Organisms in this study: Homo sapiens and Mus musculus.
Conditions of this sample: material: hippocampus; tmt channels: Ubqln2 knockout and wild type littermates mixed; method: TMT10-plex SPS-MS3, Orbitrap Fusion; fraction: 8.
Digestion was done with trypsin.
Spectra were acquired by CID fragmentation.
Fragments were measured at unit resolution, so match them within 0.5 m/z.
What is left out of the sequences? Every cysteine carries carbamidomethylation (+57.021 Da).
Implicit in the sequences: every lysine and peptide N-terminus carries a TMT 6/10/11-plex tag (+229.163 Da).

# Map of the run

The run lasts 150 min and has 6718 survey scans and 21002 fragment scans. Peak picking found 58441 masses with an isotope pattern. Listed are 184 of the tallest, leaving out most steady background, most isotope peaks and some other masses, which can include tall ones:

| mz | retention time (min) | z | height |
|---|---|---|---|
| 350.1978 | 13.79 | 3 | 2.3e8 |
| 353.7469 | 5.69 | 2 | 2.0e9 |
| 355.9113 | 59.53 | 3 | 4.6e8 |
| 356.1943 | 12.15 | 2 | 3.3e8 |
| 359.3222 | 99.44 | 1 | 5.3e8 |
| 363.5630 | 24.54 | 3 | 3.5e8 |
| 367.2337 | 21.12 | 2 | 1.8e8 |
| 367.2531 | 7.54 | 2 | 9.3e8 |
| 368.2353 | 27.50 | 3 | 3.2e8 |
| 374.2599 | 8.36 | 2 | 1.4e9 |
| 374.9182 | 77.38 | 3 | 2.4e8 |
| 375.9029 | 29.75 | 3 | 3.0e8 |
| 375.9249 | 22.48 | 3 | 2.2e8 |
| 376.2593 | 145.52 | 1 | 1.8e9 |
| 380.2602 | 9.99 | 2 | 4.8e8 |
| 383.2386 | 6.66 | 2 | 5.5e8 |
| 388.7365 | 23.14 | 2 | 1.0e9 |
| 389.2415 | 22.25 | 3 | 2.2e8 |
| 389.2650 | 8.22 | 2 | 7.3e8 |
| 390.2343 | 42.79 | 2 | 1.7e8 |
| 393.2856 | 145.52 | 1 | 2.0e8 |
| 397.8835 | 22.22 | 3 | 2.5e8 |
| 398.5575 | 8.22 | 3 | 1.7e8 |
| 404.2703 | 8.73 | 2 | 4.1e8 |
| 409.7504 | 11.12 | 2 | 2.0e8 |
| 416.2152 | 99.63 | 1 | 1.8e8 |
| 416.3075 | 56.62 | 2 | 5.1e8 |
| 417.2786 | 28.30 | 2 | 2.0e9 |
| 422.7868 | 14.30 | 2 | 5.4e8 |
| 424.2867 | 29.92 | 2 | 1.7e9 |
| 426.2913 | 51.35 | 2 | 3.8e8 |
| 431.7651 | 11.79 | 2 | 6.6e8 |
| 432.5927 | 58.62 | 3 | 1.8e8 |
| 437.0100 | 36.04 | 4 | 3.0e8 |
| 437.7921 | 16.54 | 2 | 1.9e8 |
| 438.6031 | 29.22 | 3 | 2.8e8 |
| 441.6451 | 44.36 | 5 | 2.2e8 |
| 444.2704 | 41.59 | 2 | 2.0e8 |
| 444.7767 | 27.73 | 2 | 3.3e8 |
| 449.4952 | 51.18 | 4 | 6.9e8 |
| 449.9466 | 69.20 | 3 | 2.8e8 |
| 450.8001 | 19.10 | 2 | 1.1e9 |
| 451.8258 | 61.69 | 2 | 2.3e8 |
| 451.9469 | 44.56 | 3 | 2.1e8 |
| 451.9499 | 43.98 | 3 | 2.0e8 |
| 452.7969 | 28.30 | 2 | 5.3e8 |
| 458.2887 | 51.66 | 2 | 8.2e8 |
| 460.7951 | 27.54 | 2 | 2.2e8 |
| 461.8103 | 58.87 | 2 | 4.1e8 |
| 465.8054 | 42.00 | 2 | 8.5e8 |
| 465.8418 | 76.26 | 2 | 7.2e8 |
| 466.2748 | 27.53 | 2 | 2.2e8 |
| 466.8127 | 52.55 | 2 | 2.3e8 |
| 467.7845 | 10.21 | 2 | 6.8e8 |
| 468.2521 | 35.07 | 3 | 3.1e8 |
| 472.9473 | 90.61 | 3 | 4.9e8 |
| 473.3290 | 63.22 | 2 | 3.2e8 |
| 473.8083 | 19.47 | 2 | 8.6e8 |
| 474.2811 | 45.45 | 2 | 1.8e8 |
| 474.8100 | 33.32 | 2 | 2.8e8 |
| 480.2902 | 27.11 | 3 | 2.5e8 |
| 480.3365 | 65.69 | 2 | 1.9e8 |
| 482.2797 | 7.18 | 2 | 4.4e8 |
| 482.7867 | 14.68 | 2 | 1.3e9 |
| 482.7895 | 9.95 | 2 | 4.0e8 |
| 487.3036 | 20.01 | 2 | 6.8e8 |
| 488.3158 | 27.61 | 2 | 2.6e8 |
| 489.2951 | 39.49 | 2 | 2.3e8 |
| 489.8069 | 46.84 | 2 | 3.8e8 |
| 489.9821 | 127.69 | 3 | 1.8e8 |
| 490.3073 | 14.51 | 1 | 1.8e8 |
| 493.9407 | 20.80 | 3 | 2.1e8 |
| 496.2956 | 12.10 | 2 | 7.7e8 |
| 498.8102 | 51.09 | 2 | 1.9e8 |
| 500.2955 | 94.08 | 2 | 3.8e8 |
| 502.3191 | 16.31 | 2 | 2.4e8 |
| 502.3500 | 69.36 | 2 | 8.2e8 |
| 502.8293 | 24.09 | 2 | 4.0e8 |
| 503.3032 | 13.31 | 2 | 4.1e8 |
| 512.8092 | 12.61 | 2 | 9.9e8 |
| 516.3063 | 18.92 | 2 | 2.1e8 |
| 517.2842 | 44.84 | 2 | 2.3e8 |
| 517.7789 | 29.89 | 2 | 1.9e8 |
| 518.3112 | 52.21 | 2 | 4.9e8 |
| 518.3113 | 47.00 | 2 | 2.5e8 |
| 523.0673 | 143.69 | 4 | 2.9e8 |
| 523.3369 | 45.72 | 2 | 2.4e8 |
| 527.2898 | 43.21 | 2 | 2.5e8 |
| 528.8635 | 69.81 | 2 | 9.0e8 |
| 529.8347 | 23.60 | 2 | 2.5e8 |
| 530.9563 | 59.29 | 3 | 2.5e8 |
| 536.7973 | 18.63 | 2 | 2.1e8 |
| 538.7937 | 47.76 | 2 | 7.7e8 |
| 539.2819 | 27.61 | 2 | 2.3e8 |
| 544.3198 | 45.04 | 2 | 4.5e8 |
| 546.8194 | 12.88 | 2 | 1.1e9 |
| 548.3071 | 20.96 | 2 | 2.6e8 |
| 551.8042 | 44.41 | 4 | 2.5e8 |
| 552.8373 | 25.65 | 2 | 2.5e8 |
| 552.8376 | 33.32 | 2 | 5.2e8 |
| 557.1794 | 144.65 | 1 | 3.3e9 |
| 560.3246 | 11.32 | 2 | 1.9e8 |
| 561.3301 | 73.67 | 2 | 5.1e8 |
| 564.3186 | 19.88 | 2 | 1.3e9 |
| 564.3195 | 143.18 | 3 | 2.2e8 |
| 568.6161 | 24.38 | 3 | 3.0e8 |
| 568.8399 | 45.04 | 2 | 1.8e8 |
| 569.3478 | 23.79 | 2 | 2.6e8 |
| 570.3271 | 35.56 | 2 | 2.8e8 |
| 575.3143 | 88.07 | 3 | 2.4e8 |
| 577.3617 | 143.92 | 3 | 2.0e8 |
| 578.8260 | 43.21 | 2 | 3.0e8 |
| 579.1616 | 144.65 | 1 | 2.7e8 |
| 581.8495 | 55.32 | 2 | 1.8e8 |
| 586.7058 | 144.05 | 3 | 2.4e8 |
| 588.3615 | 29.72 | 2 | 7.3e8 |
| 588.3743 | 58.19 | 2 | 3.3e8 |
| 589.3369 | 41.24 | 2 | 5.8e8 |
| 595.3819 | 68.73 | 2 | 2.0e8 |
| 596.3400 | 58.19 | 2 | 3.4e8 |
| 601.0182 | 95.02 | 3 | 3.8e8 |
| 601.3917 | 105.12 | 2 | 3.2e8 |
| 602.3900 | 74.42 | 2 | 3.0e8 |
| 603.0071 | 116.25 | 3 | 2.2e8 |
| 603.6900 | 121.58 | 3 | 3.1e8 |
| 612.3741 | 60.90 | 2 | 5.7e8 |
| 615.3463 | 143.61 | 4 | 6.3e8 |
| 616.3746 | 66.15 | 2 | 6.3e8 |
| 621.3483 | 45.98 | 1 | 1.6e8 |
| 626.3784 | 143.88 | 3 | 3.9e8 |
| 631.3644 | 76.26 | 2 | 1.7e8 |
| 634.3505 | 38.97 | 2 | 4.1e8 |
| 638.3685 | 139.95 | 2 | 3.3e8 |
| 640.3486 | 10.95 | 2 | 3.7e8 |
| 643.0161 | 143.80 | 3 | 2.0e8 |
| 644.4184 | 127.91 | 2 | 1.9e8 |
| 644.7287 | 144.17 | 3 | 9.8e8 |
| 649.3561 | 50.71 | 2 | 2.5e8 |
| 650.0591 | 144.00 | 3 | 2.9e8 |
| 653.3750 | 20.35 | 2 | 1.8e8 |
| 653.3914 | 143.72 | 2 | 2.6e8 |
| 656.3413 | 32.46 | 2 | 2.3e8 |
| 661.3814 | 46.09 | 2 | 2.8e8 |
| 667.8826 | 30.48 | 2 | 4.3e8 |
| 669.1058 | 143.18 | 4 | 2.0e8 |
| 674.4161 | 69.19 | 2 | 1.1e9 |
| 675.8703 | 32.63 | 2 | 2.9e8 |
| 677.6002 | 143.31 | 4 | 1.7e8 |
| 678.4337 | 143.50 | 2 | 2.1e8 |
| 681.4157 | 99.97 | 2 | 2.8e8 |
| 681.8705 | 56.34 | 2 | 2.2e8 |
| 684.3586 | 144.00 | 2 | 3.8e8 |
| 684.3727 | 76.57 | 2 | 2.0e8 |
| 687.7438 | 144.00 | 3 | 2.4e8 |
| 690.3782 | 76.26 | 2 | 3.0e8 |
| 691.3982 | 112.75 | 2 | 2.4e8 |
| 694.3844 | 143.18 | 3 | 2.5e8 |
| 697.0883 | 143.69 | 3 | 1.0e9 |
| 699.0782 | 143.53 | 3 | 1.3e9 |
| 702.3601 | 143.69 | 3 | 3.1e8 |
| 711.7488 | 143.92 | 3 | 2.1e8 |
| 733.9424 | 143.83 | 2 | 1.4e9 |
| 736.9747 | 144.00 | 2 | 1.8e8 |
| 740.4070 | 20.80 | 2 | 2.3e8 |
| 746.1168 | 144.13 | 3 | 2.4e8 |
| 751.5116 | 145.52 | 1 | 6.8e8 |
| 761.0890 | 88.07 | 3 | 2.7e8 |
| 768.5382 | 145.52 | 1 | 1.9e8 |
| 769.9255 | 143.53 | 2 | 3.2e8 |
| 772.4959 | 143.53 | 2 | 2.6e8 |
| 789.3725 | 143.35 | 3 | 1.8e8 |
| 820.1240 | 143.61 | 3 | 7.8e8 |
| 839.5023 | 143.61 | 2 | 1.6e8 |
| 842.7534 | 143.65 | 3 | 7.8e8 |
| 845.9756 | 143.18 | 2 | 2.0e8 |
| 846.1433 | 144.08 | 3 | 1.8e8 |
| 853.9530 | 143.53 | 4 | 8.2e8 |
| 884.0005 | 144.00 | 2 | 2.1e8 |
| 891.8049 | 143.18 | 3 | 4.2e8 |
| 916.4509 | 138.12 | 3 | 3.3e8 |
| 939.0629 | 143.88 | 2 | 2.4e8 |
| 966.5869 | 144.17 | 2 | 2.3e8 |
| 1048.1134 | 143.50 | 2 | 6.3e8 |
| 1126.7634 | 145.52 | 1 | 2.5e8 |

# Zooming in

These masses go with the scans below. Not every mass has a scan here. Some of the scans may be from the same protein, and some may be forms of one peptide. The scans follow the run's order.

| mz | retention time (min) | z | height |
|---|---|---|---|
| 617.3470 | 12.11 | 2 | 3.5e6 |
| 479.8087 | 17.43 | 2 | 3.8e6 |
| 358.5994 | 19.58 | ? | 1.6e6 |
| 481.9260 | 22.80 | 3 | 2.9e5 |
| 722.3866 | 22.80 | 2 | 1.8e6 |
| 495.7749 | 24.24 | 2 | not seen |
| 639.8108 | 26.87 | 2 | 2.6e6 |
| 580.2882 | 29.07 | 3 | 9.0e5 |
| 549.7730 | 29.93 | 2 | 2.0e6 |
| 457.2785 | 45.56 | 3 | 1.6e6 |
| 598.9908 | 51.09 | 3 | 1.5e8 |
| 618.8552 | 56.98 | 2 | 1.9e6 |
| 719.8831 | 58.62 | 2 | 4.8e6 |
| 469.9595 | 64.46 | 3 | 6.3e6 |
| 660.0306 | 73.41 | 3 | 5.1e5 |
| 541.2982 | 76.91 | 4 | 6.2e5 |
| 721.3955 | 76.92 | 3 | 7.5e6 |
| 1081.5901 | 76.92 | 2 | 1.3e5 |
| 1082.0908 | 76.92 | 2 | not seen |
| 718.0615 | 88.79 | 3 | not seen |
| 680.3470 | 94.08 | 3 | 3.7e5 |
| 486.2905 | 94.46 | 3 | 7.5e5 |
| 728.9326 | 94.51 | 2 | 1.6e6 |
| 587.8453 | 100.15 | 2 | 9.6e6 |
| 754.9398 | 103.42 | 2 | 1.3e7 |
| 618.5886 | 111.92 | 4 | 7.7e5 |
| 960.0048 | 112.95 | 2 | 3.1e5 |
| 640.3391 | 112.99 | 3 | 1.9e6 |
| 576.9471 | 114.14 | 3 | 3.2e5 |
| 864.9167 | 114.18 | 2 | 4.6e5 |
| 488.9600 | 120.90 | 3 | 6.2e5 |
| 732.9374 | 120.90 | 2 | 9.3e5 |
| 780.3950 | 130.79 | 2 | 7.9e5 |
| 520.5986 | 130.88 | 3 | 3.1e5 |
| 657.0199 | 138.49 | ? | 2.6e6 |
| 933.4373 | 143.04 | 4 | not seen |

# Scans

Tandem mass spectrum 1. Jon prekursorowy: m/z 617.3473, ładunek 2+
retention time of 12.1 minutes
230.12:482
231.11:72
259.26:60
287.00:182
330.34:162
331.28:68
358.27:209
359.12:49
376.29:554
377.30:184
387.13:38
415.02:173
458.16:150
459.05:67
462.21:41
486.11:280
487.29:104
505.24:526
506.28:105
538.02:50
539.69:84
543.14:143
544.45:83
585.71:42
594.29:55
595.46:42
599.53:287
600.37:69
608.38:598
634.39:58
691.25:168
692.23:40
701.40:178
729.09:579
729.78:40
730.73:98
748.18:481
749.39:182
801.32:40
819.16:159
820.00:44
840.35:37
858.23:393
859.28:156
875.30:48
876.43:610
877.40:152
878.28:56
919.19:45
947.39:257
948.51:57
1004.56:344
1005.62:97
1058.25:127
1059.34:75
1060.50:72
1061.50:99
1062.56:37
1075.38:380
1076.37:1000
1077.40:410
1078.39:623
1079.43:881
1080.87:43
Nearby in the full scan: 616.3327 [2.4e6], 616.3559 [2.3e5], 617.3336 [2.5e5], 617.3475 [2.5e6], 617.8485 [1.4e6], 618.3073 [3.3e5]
Best candidate: GAGAGGEEK (0.99)
From: Forkhead box protein G1 (Foxg1, Q60987)
Labelled peaks:
876.43	y7
608.38	precursor-H2O++
729.09	b7
376.29	y1
505.24	y2
748.18	y5
858.23	b8
486.11	b4
947.39	y8
358.27	b2 or y1-H2O
377.30	y1 M+1
287.00	b1
415.02	b3
691.25	y4
819.16	y6
859.28	b8 M+1
877.40	y7 M+1
458.16	a4
543.14	b5
506.28	y2 M+1
487.29	b4 M+1
634.39	y3
948.51	y8 M+1
820.00	y6 M+1
801.32	y6-H2O
692.23	y4 M+1
387.13	a3
840.35	b8-H2O

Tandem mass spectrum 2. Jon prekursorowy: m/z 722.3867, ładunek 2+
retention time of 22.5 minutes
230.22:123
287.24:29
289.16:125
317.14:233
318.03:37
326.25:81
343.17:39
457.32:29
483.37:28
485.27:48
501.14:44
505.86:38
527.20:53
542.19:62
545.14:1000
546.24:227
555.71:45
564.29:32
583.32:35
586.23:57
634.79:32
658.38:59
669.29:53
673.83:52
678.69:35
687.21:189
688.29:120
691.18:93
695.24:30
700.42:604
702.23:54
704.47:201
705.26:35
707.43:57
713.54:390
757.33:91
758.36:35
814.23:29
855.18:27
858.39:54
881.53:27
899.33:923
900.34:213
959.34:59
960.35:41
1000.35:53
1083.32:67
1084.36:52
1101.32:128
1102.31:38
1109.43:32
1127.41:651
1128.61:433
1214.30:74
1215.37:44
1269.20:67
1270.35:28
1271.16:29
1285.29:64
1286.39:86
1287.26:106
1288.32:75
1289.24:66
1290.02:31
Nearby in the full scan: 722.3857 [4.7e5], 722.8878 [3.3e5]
Best candidate: SPATTPDTTPAR (0.99)
From: 480-kDa ankyrinG (Ank3, W6PPR4)
Labelled peaks:
545.14	y5
899.33	b7
1127.41	y11
1128.61	y11 M+1
713.54	precursor-H2O++
317.14	b1
546.24	y5 M+1
900.34	b7 M+1
687.21	b5
1101.32	b9
289.16	a1
757.33	y7
1083.32	b9-H2O
959.34	y9
586.23	b4
858.39	y8
669.29	b5-H2O
527.20	y5-H2O
1000.35	b8
1084.36	b9-H2O M+1
485.27	b3
960.35	y9 M+1
343.17	y3
1102.31	b9 M+1
758.36	y7 M+1
564.29	y11++
1109.43	y11-H2O

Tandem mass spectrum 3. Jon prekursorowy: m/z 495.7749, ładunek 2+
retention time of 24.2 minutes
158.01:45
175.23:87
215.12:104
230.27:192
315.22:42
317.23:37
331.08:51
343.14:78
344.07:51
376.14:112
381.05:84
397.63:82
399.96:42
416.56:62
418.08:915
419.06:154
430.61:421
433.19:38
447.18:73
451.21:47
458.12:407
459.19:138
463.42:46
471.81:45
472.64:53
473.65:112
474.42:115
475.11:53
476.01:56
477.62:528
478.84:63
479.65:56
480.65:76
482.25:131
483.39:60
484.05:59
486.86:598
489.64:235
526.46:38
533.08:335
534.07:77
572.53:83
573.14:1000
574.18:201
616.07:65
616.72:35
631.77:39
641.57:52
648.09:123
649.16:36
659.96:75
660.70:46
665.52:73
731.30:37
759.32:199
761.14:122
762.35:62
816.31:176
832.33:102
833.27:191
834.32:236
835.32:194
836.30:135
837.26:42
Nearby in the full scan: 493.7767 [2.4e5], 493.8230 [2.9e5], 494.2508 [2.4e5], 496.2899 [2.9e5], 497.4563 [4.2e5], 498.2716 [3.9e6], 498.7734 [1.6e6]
Best candidate: IDDSVGR (0.85) / something else (0.15)
From: Low-density lipoprotein receptor-related protein 1B (Lrp1b, Q9JI18)
Labelled peaks:
573.14	b3
418.08	y4
486.86	precursor-H2O++
458.12	b2
533.08	y5
574.18	b3 M+1
759.32	b5
816.31	b6
419.06	y4 M+1
459.19	b2 M+1
648.09	y6
343.14	b1
534.07	y5 M+1
331.08	y3
158.01	y1-NH3
731.30	a5
649.16	y6 M+1

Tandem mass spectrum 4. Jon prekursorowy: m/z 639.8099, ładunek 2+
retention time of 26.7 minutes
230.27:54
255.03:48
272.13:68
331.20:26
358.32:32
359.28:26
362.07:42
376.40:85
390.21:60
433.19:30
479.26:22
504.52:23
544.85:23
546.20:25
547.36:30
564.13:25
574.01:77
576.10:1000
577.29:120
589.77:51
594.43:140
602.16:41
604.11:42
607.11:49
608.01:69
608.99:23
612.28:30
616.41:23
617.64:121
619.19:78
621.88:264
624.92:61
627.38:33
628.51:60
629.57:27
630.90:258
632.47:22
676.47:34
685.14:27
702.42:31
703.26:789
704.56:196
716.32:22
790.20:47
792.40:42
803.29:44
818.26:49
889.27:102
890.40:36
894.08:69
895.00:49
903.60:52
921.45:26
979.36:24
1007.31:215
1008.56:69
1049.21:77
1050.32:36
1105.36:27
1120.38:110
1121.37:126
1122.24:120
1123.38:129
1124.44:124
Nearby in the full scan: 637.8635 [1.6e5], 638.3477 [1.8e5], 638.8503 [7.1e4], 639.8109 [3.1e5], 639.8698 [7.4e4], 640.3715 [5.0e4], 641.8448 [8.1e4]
Best candidate: CADGTCIPR (0.99)
From: Low-density lipoprotein receptor-related protein 1B (Lrp1b, Q9JI18)
Labelled peaks:
576.10	b3
703.26	y6
630.90	precursor-H2O++
1007.31	b7
577.29	b3 M+1
889.27	y8
272.13	y2
390.21	b1
818.26	y7
255.03	y2-NH3
362.07	a1
890.40	y8 M+1
433.19	a2
685.14	y6-H2O
979.36	a7

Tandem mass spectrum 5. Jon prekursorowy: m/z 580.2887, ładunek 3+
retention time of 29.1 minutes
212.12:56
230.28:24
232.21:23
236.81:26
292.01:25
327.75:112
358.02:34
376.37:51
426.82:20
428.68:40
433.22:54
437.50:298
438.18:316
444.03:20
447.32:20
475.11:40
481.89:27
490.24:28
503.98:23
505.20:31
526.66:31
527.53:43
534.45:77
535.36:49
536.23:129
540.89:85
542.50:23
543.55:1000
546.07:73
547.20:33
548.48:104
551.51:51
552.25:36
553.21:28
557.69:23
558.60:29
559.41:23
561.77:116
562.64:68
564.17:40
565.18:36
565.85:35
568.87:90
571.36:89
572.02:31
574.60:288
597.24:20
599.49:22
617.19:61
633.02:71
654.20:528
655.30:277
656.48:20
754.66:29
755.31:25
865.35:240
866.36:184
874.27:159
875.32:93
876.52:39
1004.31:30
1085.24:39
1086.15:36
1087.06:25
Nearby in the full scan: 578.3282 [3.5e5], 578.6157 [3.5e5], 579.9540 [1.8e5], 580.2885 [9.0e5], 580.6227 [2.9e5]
Best candidate: QPQAPNPCAANEGR (0.99)
From: Low-density lipoprotein receptor-related protein 1B (Lrp1b, Q9JI18)
Labelled peaks:
543.55	y10++
654.20	b4
437.50	y8++
655.30	b4 M+1
865.35	b6
874.27	y8
561.77	b8++
327.75	b4++
875.32	y8 M+1
546.07	y5
617.19	y6
475.11	y4
547.20	y5 M+1
597.24	b9++

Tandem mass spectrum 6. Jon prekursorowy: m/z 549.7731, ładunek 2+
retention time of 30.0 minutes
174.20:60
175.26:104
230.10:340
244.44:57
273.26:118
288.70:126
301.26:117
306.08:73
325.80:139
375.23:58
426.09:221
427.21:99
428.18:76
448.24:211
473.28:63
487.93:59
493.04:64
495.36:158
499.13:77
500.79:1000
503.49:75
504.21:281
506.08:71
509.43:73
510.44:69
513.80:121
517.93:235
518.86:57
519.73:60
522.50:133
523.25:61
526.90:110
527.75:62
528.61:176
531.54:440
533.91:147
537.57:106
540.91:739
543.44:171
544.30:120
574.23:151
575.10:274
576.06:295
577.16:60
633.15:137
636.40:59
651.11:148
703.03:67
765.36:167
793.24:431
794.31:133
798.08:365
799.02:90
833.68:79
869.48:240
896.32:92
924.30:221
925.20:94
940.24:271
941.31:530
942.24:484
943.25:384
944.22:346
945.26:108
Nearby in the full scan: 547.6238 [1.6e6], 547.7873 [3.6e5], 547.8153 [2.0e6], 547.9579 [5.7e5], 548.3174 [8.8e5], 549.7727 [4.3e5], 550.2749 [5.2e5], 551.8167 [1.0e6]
Best candidate: AFQGCMR (0.95)
From: Contactin-associated protein like 5-1 (Cntnap5a, Q0V8T9) (or a close relative)
Labelled peaks:
540.91	precursor-H2O++
793.24	b5
798.08	y6
576.06	b3
924.30	b6
448.24	b2
651.11	y5
633.15	b4
794.31	b5 M+1
273.26	a1
301.26	b1
925.20	b6 M+1
799.02	y6 M+1
306.08	y2
506.08	y4-NH3
577.16	b3 M+1

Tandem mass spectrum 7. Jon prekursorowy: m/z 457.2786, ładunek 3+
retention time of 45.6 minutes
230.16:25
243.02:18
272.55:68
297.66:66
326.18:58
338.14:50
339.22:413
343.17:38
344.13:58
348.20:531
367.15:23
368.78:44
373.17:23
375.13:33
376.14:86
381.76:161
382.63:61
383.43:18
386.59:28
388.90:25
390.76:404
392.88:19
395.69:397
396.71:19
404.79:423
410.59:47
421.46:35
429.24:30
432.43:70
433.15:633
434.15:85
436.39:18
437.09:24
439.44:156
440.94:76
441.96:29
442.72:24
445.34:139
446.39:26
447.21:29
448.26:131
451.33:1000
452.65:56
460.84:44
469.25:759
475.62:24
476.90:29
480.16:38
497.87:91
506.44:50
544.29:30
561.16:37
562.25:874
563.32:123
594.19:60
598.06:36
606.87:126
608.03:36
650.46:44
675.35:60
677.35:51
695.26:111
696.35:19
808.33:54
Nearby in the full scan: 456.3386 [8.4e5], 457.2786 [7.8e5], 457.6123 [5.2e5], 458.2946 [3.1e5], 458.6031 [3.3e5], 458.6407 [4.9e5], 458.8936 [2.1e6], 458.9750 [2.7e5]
Best candidate: HLNTLEGK (0.99)
From: Clathrin coat assembly protein AP180 (Snap91, Q61548)
Labelled peaks:
451.33	precursor-H2O+++
562.25	y3
469.25	b6++
433.15	y2
348.20	b4++
404.79	b5++
339.22	b4-H2O++ or a1
395.69	b5-H2O++
563.32	y3 M+1
695.26	b4
497.87	b7++
376.14	y1
434.15	y2 M+1
675.35	y4
594.19	b3
808.33	b5
338.14	y4++
480.16	b2
367.15	b1
696.35	b4 M+1

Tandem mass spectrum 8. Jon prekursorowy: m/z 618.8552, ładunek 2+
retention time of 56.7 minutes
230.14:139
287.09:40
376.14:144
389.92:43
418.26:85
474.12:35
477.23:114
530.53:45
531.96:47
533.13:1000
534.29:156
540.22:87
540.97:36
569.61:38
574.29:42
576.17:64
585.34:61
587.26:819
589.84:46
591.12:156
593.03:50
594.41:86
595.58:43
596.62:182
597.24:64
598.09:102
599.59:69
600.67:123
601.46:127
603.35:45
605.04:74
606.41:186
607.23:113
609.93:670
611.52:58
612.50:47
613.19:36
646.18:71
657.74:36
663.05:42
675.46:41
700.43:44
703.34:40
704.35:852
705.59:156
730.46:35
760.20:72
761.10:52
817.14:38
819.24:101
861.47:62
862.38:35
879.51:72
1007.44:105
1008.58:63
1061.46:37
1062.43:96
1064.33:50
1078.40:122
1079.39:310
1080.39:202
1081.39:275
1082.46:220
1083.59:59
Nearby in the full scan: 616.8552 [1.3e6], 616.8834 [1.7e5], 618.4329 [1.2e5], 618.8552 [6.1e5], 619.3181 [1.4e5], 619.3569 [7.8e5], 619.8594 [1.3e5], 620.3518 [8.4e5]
Best candidate: GMDLNTK (0.99)
From: Low-density lipoprotein receptor-related protein 1B (Lrp1b, Q9JI18)
Labelled peaks:
533.13	b3
704.35	y4
609.93	precursor-H2O++
534.29	b3 M+1
591.12	y3
376.14	y1
477.23	y2
819.24	y5
418.26	b2
760.20	b5
646.18	b4
574.29	y3-NH3
287.09	b1

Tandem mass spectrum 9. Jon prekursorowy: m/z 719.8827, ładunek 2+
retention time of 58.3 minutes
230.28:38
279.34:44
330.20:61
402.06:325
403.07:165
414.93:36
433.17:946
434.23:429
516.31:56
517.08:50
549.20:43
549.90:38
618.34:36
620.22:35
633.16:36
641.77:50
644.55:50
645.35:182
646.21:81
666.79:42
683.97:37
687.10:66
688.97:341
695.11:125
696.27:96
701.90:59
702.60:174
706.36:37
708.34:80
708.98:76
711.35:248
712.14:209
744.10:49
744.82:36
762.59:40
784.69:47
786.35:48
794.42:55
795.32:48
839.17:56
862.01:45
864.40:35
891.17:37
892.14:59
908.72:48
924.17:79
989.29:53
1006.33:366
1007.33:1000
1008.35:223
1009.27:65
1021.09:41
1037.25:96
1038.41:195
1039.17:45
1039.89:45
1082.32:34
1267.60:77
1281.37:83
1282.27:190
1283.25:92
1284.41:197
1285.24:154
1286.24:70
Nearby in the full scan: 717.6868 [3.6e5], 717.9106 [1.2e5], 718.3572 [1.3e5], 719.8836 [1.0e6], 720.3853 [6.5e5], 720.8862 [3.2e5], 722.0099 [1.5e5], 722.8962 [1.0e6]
Best candidate: GDNEVFDGK (0.99)
From: 480-kDa ankyrinG (Ank3, W6PPR4)
Labelled peaks:
433.17	y2
1006.33	b7
402.06	b2
645.35	b4
695.11	y4
1037.25	y7
646.21	b4 M+1
516.31	b3
794.42	y5
989.29	b7-NH3
744.10	b5
891.17	b6

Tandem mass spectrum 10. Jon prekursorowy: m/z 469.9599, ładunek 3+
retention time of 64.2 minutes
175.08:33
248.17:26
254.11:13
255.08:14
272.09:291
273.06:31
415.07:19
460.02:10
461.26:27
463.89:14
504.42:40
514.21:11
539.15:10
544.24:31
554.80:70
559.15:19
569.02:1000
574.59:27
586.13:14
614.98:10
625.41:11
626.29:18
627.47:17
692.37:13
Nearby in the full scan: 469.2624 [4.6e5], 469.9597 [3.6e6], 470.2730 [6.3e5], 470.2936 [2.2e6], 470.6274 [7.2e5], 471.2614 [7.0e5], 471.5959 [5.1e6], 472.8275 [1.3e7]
Best candidate: VARPQILEPR (0.99)
From: Septin-4 (Septin4, P28661)
Labelled peaks:
569.02	b8++
272.09	y2
504.42	b7++
175.08	y1

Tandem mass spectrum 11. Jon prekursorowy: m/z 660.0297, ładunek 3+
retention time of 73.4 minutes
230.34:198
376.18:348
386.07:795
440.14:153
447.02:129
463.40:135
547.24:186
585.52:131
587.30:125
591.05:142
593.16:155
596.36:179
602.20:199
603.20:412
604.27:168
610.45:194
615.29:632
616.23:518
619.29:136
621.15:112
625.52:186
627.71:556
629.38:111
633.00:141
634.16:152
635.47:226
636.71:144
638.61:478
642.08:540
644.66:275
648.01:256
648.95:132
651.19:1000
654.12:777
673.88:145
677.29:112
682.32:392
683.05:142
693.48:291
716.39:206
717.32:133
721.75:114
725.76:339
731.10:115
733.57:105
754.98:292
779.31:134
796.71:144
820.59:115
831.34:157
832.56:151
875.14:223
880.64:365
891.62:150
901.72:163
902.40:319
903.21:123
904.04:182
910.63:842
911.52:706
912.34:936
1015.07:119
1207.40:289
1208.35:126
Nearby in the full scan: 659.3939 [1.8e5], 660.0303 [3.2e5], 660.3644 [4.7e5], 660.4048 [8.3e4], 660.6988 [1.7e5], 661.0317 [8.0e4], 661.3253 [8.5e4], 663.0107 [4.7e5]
Best candidate: SFENLANSDRPAAK (0.99)
From: PDZ domain-containing protein 2 (Pdzd2, E9Q1M1)
Labelled peaks:
654.12	precursor-H2O+++
615.29	y4
682.32	b10++
376.18	y1
693.48	y11++
1207.40	b9
547.24	b8++
831.34	y13++
593.16	b3
1208.35	b9 M+1
731.10	b11++
721.75	b11-H2O++

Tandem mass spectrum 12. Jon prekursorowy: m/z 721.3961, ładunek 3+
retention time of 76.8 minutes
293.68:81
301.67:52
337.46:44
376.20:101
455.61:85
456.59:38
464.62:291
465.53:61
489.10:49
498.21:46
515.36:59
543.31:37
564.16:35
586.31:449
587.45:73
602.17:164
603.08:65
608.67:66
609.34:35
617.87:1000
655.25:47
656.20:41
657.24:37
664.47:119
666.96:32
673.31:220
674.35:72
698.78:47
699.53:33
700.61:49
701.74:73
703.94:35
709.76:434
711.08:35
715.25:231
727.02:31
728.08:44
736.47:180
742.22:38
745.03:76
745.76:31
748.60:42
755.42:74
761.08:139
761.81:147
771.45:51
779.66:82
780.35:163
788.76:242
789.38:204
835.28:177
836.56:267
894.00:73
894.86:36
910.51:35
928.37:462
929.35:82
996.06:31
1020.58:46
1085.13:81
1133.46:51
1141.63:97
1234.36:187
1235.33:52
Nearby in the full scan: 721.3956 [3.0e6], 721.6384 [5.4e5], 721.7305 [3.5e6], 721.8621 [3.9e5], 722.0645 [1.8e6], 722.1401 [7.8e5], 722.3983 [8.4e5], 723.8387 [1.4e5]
Best candidate: SGSLSSSPSNTPSASPLK (0.99)
From: 480-kDa ankyrinG (Ank3, W6PPR4)
Labelled peaks:
617.87	b11++
928.37	y7
586.31	y3
709.76	b13++
464.62	y7++
788.76	b15++
715.25	precursor-H2O+++
673.31	y4
1234.36	b11
736.47	b14-H2O++
835.28	b7
664.47	y11++
376.20	y1
779.66	b15-H2O++
929.35	y7 M+1
293.68	y3++
587.45	y3 M+1
894.00	b17++
674.35	y4 M+1
608.67	b11-H2O++
1235.33	b11 M+1
1133.46	b10
698.78	y12-H2O++
910.51	y7-H2O

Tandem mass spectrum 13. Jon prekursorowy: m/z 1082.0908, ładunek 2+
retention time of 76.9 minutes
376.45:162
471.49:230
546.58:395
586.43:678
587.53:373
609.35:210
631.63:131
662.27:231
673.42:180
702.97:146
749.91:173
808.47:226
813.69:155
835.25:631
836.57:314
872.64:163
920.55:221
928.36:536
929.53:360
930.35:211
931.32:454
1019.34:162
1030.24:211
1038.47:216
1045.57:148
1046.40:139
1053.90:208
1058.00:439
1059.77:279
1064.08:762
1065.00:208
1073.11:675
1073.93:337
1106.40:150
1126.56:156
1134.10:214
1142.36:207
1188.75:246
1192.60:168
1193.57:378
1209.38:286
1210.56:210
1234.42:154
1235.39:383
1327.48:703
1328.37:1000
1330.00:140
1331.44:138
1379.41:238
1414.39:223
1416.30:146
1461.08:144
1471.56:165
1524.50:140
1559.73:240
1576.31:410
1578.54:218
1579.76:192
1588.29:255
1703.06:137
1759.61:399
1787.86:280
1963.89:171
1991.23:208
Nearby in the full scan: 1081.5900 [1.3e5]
Best candidate: SGSLSSSPSNTPSASPLK isolated at M+1 (0.90)
From: 480-kDa ankyrinG (Ank3, W6PPR4)
Labelled peaks:
1327.48	y11
586.43	y3
835.25	b7
928.36	y7
929.53	y7 M+1
1414.39	y12
673.42	y4
1471.56	b14-H2O
1019.34	b9
1234.42	b11
1331.44	b12

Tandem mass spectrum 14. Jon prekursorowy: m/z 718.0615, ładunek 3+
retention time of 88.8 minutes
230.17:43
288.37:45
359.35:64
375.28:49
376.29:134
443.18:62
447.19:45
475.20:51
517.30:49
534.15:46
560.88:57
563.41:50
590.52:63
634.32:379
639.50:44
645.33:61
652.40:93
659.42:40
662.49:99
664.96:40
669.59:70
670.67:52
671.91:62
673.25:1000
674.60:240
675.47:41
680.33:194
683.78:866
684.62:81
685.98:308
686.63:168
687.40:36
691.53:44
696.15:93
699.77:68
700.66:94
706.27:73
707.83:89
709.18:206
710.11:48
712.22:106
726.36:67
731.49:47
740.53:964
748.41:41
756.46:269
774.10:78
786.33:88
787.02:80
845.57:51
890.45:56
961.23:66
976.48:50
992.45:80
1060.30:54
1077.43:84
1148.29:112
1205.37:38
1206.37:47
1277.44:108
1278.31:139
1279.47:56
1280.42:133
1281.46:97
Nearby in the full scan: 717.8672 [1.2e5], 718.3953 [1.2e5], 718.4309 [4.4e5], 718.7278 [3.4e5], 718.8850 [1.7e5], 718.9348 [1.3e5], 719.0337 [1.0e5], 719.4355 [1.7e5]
Best candidate: IEANGN[+0.9840]HTAEVIPEAK (0.60) / IEAN[+0.9840]GNHTAEVIPEAK (0.25) / something else (0.15)
From: 480-kDa ankyrinG (Ank3, W6PPR4)
Labelled peaks, assuming the first:
673.25	y4
740.53	b12++
683.78	b11++
634.32	b10++
376.29	y1
712.22	precursor-H2O+++
662.49	y10++
696.15	b5-H2O
786.33	y5
443.18	y6++
447.19	y2
748.41	y12++

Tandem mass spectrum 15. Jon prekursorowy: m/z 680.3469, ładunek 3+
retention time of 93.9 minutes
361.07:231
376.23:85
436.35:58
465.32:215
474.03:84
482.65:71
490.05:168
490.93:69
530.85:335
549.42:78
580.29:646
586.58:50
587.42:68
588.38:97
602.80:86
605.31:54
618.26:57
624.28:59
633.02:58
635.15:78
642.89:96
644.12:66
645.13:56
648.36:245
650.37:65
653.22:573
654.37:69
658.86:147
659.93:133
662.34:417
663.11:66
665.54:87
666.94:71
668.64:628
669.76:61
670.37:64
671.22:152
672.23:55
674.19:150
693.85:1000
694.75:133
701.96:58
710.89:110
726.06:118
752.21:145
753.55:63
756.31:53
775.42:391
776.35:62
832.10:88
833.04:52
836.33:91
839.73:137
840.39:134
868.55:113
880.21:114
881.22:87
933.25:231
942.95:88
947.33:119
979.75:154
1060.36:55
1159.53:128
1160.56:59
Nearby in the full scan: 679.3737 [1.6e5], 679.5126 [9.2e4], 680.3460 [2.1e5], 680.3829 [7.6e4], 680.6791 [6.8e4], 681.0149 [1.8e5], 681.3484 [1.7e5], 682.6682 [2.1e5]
Best candidate: SDNQSSVLVQVYEGER (0.99)
From: Heat shock-related 70 kDa protein 2 (Hspa2, P17156)
Labelled peaks:
693.85	b11++
580.29	b9++
653.22	y5
775.42	b12++
530.85	b8++
361.07	y3
490.05	y4 or y8++
674.19	b4
752.21	y6
839.73	b13++
1159.53	b9
947.33	b7
880.21	y7
868.55	b14++
654.37	y5 M+1
1160.56	b9 M+1
1060.36	b8

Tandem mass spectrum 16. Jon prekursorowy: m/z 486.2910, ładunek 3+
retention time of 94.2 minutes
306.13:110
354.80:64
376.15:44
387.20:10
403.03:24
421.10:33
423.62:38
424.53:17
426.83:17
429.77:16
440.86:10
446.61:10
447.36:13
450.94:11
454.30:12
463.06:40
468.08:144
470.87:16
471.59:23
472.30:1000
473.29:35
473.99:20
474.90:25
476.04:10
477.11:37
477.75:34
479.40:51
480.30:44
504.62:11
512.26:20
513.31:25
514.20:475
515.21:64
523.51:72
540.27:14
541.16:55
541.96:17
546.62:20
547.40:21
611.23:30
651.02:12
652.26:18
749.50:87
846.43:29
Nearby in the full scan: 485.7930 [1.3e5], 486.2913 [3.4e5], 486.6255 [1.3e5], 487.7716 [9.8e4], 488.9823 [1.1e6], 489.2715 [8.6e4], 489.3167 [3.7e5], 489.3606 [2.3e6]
Best candidate: NGLPPPEFK (0.99)
From: Kinesin-like protein KIF21A (Kif21a, Q9QXL2)
Labelled peaks:
472.30	y6++
514.20	b3
468.08	b7++
306.13	b4++
749.50	y4
354.80	b5++
515.21	b3 M+1
376.15	y1
423.62	y5++
611.23	b4
846.43	y5

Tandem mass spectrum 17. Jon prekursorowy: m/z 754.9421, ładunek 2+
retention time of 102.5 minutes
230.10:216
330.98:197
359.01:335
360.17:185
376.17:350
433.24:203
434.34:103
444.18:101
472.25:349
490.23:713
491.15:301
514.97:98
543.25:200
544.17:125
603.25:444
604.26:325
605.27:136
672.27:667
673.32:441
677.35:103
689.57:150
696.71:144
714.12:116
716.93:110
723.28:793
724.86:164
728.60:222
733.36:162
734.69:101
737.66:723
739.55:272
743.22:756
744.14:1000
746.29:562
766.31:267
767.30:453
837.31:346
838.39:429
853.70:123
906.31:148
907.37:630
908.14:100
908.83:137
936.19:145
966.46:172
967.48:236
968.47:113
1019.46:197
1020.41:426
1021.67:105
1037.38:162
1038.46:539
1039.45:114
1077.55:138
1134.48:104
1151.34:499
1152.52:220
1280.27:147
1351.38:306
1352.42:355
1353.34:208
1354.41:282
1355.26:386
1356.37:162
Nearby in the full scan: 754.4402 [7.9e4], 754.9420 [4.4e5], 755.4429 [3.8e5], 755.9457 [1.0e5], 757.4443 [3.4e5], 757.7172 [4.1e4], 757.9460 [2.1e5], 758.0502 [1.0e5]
Best candidate: EIAEAYLGGK (0.99)
From: Heat shock-related 70 kDa protein 2 (Hspa2, P17156)
Labelled peaks:
743.22	b5
490.23	y3
672.27	b4
603.25	y4
376.17	y1
472.25	b2
837.31	y6
359.01	b1
491.15	y3 M+1
766.31	y5
433.24	y2
543.25	b3
330.98	a1
1019.46	b7
966.46	y7
1037.38	y8
906.31	b6
444.18	a2

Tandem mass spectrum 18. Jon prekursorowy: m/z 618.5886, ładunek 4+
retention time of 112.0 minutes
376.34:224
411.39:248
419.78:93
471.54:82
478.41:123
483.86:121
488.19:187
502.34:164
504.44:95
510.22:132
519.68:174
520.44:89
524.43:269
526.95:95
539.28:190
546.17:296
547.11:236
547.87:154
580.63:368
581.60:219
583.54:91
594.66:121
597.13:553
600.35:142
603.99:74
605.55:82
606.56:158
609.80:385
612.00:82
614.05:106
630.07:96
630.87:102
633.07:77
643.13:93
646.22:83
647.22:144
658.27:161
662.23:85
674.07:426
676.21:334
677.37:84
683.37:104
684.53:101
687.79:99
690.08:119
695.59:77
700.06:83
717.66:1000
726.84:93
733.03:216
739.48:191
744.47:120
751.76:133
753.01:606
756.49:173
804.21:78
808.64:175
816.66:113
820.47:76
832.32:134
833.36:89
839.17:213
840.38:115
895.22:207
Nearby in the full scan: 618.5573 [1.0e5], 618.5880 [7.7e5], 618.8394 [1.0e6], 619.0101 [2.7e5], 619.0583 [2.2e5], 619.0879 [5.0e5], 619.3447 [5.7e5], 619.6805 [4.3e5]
Best candidate: EESTYQASSVLHNIHGLK (0.99)
From: Inactive dipeptidyl peptidase 10 (Dpp10, Q6NXK7)
Labelled peaks:
717.66	y11++
753.01	y12++
674.07	y10++
676.21	b4
546.17	y3
376.34	y1
839.17	b5
488.19	b2
683.37	y4
677.37	b4 M+1
633.07	y15+++

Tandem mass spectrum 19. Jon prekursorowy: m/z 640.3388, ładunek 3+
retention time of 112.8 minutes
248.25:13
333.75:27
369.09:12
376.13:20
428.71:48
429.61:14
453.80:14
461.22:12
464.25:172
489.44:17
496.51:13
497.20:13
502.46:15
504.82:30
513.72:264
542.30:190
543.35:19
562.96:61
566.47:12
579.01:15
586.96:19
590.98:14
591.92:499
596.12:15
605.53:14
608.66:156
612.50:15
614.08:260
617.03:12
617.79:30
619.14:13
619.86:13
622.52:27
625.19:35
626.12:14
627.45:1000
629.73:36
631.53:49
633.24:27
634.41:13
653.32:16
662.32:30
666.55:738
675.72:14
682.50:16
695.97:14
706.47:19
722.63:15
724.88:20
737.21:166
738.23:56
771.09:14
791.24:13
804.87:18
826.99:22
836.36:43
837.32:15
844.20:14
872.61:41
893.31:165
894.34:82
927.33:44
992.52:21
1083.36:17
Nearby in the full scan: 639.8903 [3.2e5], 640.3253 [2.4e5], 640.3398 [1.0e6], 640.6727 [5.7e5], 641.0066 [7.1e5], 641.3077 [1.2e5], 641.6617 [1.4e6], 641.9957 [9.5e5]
Best candidate: GLAEAQGAVGVAPFCSR (0.90)
From: Neurexin-2 (Nrxn2, E9Q7X7)
Labelled peaks:
627.45	b12++
666.55	y5 or b13-H2O++
591.92	b11++
513.72	b9++
542.30	b10++
464.25	b8++
737.21	y6
893.31	y8
894.34	y8 M+1
738.23	y6 M+1
927.33	b8
836.36	y7
625.19	y12++
504.82	b9-H2O++
333.75	y5++
992.52	y9
724.88	y14++
837.32	y7 M+1

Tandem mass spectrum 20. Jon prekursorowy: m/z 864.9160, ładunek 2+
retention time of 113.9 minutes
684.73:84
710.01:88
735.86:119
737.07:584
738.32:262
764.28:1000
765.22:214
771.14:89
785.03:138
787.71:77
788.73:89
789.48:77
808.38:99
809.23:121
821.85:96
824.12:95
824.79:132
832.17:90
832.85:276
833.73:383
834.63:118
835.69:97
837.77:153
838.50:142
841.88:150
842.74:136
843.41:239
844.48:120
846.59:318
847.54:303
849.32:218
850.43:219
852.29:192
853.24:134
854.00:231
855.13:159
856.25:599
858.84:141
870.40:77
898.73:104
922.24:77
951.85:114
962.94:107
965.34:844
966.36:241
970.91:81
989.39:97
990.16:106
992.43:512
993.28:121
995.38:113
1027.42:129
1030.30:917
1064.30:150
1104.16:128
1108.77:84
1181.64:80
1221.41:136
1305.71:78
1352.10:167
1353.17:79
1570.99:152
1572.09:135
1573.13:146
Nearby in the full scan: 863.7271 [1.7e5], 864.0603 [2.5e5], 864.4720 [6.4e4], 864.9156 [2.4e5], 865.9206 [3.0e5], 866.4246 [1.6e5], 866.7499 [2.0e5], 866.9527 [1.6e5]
Best candidate: FMNDIDVSGTMNR (0.98)
From: Heat shock 70 kDa protein 4 (Hspa4, Q61316)
Labelled peaks:
764.28	y7
965.34	b6
856.25	precursor-H2O++
737.07	b4
992.43	y9
966.36	b6 M+1
850.43	b5
765.22	y7 M+1
1064.30	b7
1221.41	y11
993.28	y9 M+1

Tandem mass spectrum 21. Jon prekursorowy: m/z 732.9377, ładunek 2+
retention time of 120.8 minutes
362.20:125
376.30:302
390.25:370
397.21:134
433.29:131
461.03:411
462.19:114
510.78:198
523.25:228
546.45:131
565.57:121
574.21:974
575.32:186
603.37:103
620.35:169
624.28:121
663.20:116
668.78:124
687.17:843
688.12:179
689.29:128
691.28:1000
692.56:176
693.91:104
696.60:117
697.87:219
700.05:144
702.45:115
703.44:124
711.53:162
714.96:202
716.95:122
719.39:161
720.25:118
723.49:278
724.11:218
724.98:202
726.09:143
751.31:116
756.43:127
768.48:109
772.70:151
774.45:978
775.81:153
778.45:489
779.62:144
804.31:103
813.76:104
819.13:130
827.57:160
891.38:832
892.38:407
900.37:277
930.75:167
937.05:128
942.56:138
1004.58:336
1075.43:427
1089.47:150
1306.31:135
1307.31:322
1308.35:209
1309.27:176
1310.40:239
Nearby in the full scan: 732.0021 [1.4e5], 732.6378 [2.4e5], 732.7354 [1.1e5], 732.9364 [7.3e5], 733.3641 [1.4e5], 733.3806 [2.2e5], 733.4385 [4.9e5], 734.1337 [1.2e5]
Best candidate: CAILSPAFK (0.99)
From: Heat shock 70 kDa protein 4 (Hspa4, Q61316) (or a close relative)
Labelled peaks:
691.28	y4
774.45	b5
574.21	b3
687.17	b4
891.38	y6
778.45	y5
1075.43	y8
461.03	b2
892.38	y6 M+1
390.25	b1
1004.58	y7
376.30	y1
523.25	y2
724.11	precursor-H2O++
575.32	b3 M+1
688.12	b4 M+1
1089.47	b8
779.62	y5 M+1
942.56	b7
433.29	a2
756.43	b5-H2O
362.20	a1
462.19	b2 M+1

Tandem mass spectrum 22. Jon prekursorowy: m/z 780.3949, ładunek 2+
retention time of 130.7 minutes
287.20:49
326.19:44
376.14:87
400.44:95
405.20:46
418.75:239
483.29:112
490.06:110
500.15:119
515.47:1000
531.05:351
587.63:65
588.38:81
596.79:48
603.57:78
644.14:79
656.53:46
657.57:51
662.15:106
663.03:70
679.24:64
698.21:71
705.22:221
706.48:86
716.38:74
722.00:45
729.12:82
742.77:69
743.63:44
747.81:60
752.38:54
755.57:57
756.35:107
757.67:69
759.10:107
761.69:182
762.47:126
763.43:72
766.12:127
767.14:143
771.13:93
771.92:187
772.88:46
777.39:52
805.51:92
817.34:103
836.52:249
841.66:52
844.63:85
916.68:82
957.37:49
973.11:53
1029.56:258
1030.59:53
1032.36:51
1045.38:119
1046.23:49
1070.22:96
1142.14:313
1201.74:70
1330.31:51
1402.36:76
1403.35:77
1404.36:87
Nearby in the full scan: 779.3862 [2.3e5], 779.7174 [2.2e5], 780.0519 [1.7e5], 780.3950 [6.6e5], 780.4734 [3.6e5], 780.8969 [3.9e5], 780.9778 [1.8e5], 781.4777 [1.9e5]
Best candidate: GLDFDPWPNNR (0.95)
From: 480-kDa ankyrinG (Ank3, W6PPR4)
Labelled peaks:
515.47	b3
1045.38	y8
500.15	y4
483.29	y4-NH3
662.15	b4
771.13	precursor-H2O++
644.14	b4-H2O
777.39	b5
1032.36	a7
287.20	b1
1046.23	y8 M+1

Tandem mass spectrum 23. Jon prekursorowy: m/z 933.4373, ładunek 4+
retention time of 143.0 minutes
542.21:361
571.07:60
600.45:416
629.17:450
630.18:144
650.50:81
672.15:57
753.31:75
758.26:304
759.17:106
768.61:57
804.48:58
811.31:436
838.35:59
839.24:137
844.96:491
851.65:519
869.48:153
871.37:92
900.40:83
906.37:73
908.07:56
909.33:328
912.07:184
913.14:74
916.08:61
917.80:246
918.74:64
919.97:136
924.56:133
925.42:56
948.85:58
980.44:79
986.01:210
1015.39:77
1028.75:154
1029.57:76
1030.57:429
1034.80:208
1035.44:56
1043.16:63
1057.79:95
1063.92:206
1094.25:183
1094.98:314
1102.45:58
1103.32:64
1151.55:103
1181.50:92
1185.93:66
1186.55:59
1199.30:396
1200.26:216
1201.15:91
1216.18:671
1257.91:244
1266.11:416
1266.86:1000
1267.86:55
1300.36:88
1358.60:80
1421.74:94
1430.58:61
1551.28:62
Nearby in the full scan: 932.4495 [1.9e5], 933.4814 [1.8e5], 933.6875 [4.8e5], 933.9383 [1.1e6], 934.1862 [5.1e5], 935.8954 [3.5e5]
Best candidate: SFADENNVFHDPVDGWQNETPSGSLESPAQAR (0.90)
From: 480-kDa ankyrinG (Ank3, W6PPR4)
Labelled peaks:
1266.86	b20++
1216.18	b19++
851.65	b13++
629.17	y6
1030.57	b16++
600.45	y12++
1199.30	y12
542.21	y5
1094.98	b17++
758.26	y7
1257.91	b20-NH3++ or b20-H2O++
1200.26	y12 M+1
630.18	y6 M+1
759.17	y7 M+1
1151.55	b18++
1421.74	b24-H2O++
871.37	y8
1181.50	y12-H2O
1300.36	y13
1358.60	b22++
753.31	b11++
1430.58	b24++
948.85	y18-H2O++
1102.45	y11

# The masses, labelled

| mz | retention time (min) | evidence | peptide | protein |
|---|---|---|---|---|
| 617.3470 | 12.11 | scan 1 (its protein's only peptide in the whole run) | GAGAGGEEK | Foxg1 (rests on one peptide) |
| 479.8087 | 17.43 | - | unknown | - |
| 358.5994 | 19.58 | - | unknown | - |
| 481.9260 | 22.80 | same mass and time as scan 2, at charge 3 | SPATTPDTTPAR | Ank3 |
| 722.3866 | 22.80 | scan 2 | SPATTPDTTPAR | Ank3 |
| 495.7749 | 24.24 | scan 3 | IDDSVGR | Lrp1b |
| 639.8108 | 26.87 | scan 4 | CADGTCIPR | Lrp1b |
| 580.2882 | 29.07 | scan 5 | QPQAPNPCAANEGR | Lrp1b |
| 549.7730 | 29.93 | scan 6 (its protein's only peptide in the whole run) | AFQGCMR | Cntnap5a (or a close relative) (rests on one peptide) |
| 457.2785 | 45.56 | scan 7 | HLNTLEGK | Snap91 |
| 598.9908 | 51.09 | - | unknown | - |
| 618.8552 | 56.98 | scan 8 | GMDLNTK | Lrp1b |
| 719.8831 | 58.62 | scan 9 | GDNEVFDGK | Ank3 |
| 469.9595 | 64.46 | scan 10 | VARPQILEPR | Septin4 |
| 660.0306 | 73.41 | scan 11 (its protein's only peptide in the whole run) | SFENLANSDRPAAK | Pdzd2 (rests on one peptide) |
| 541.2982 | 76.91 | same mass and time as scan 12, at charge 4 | SGSLSSSPSNTPSASPLK | Ank3 |
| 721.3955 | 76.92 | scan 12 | SGSLSSSPSNTPSASPLK | Ank3 |
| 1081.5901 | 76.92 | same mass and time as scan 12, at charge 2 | SGSLSSSPSNTPSASPLK | Ank3 |
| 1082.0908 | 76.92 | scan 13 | SGSLSSSPSNTPSASPLK isolated at M+1 | Ank3 |
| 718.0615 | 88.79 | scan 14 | IEANGN[+0.9840]HTAEVIPEAK (site uncertain) | Ank3 |
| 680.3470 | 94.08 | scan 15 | SDNQSSVLVQVYEGER | Hspa2 |
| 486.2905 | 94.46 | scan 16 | NGLPPPEFK | Kif21a |
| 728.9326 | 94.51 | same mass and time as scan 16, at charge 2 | NGLPPPEFK | Kif21a |
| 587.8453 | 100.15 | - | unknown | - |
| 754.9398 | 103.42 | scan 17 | EIAEAYLGGK | Hspa2 |
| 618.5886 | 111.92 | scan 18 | EESTYQASSVLHNIHGLK | Dpp10 |
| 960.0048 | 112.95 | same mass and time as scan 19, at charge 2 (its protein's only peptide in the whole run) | GLAEAQGAVGVAPFCSR | Nrxn2 (rests on one peptide) |
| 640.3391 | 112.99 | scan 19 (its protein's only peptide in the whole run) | GLAEAQGAVGVAPFCSR | Nrxn2 (rests on one peptide) |
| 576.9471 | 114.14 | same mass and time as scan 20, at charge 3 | FMNDIDVSGTMNR | Hspa4 |
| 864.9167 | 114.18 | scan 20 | FMNDIDVSGTMNR | Hspa4 |
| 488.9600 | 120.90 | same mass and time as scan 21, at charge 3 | CAILSPAFK | Hspa4 (or a close relative) |
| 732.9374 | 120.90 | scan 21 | CAILSPAFK | Hspa4 (or a close relative) |
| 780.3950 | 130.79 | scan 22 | GLDFDPWPNNR | Ank3 |
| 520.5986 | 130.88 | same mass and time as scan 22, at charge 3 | GLDFDPWPNNR | Ank3 |
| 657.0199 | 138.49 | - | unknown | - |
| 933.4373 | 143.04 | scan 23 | SFADENNVFHDPVDGWQNETPSGSLESPAQAR | Ank3 |

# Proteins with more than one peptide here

- Scans 2, 9, 12, 13, 14, 22 and 23: 6 peptides of 480-kDa ankyrinG (Ank3, W6PPR4). These scans cover residues 1520-1537, 3512-3531, 3548-3559, 4140-4171 and 4203-4218 of its 4332 residues.
- Scans 3, 4, 5 and 8: 4 peptides of Low-density lipoprotein receptor-related protein 1B (Lrp1b, Q9JI18). These scans cover residues 537-543, 669-675, 1524-1537 and 2598-2606 of its 4599 residues.
- Scans 15 and 17: 2 peptides of Heat shock-related 70 kDa protein 2 (Hspa2, P17156). These scans cover residues 130-139 and 435-450 of its 633 residues.
- Scans 20 and 21: 2 peptides of Heat shock 70 kDa protein 4 (Hspa4, Q61316). These scans cover residues 291-303 and 380-388 of its 841 residues. 1 of the peptides could also come from a close relative.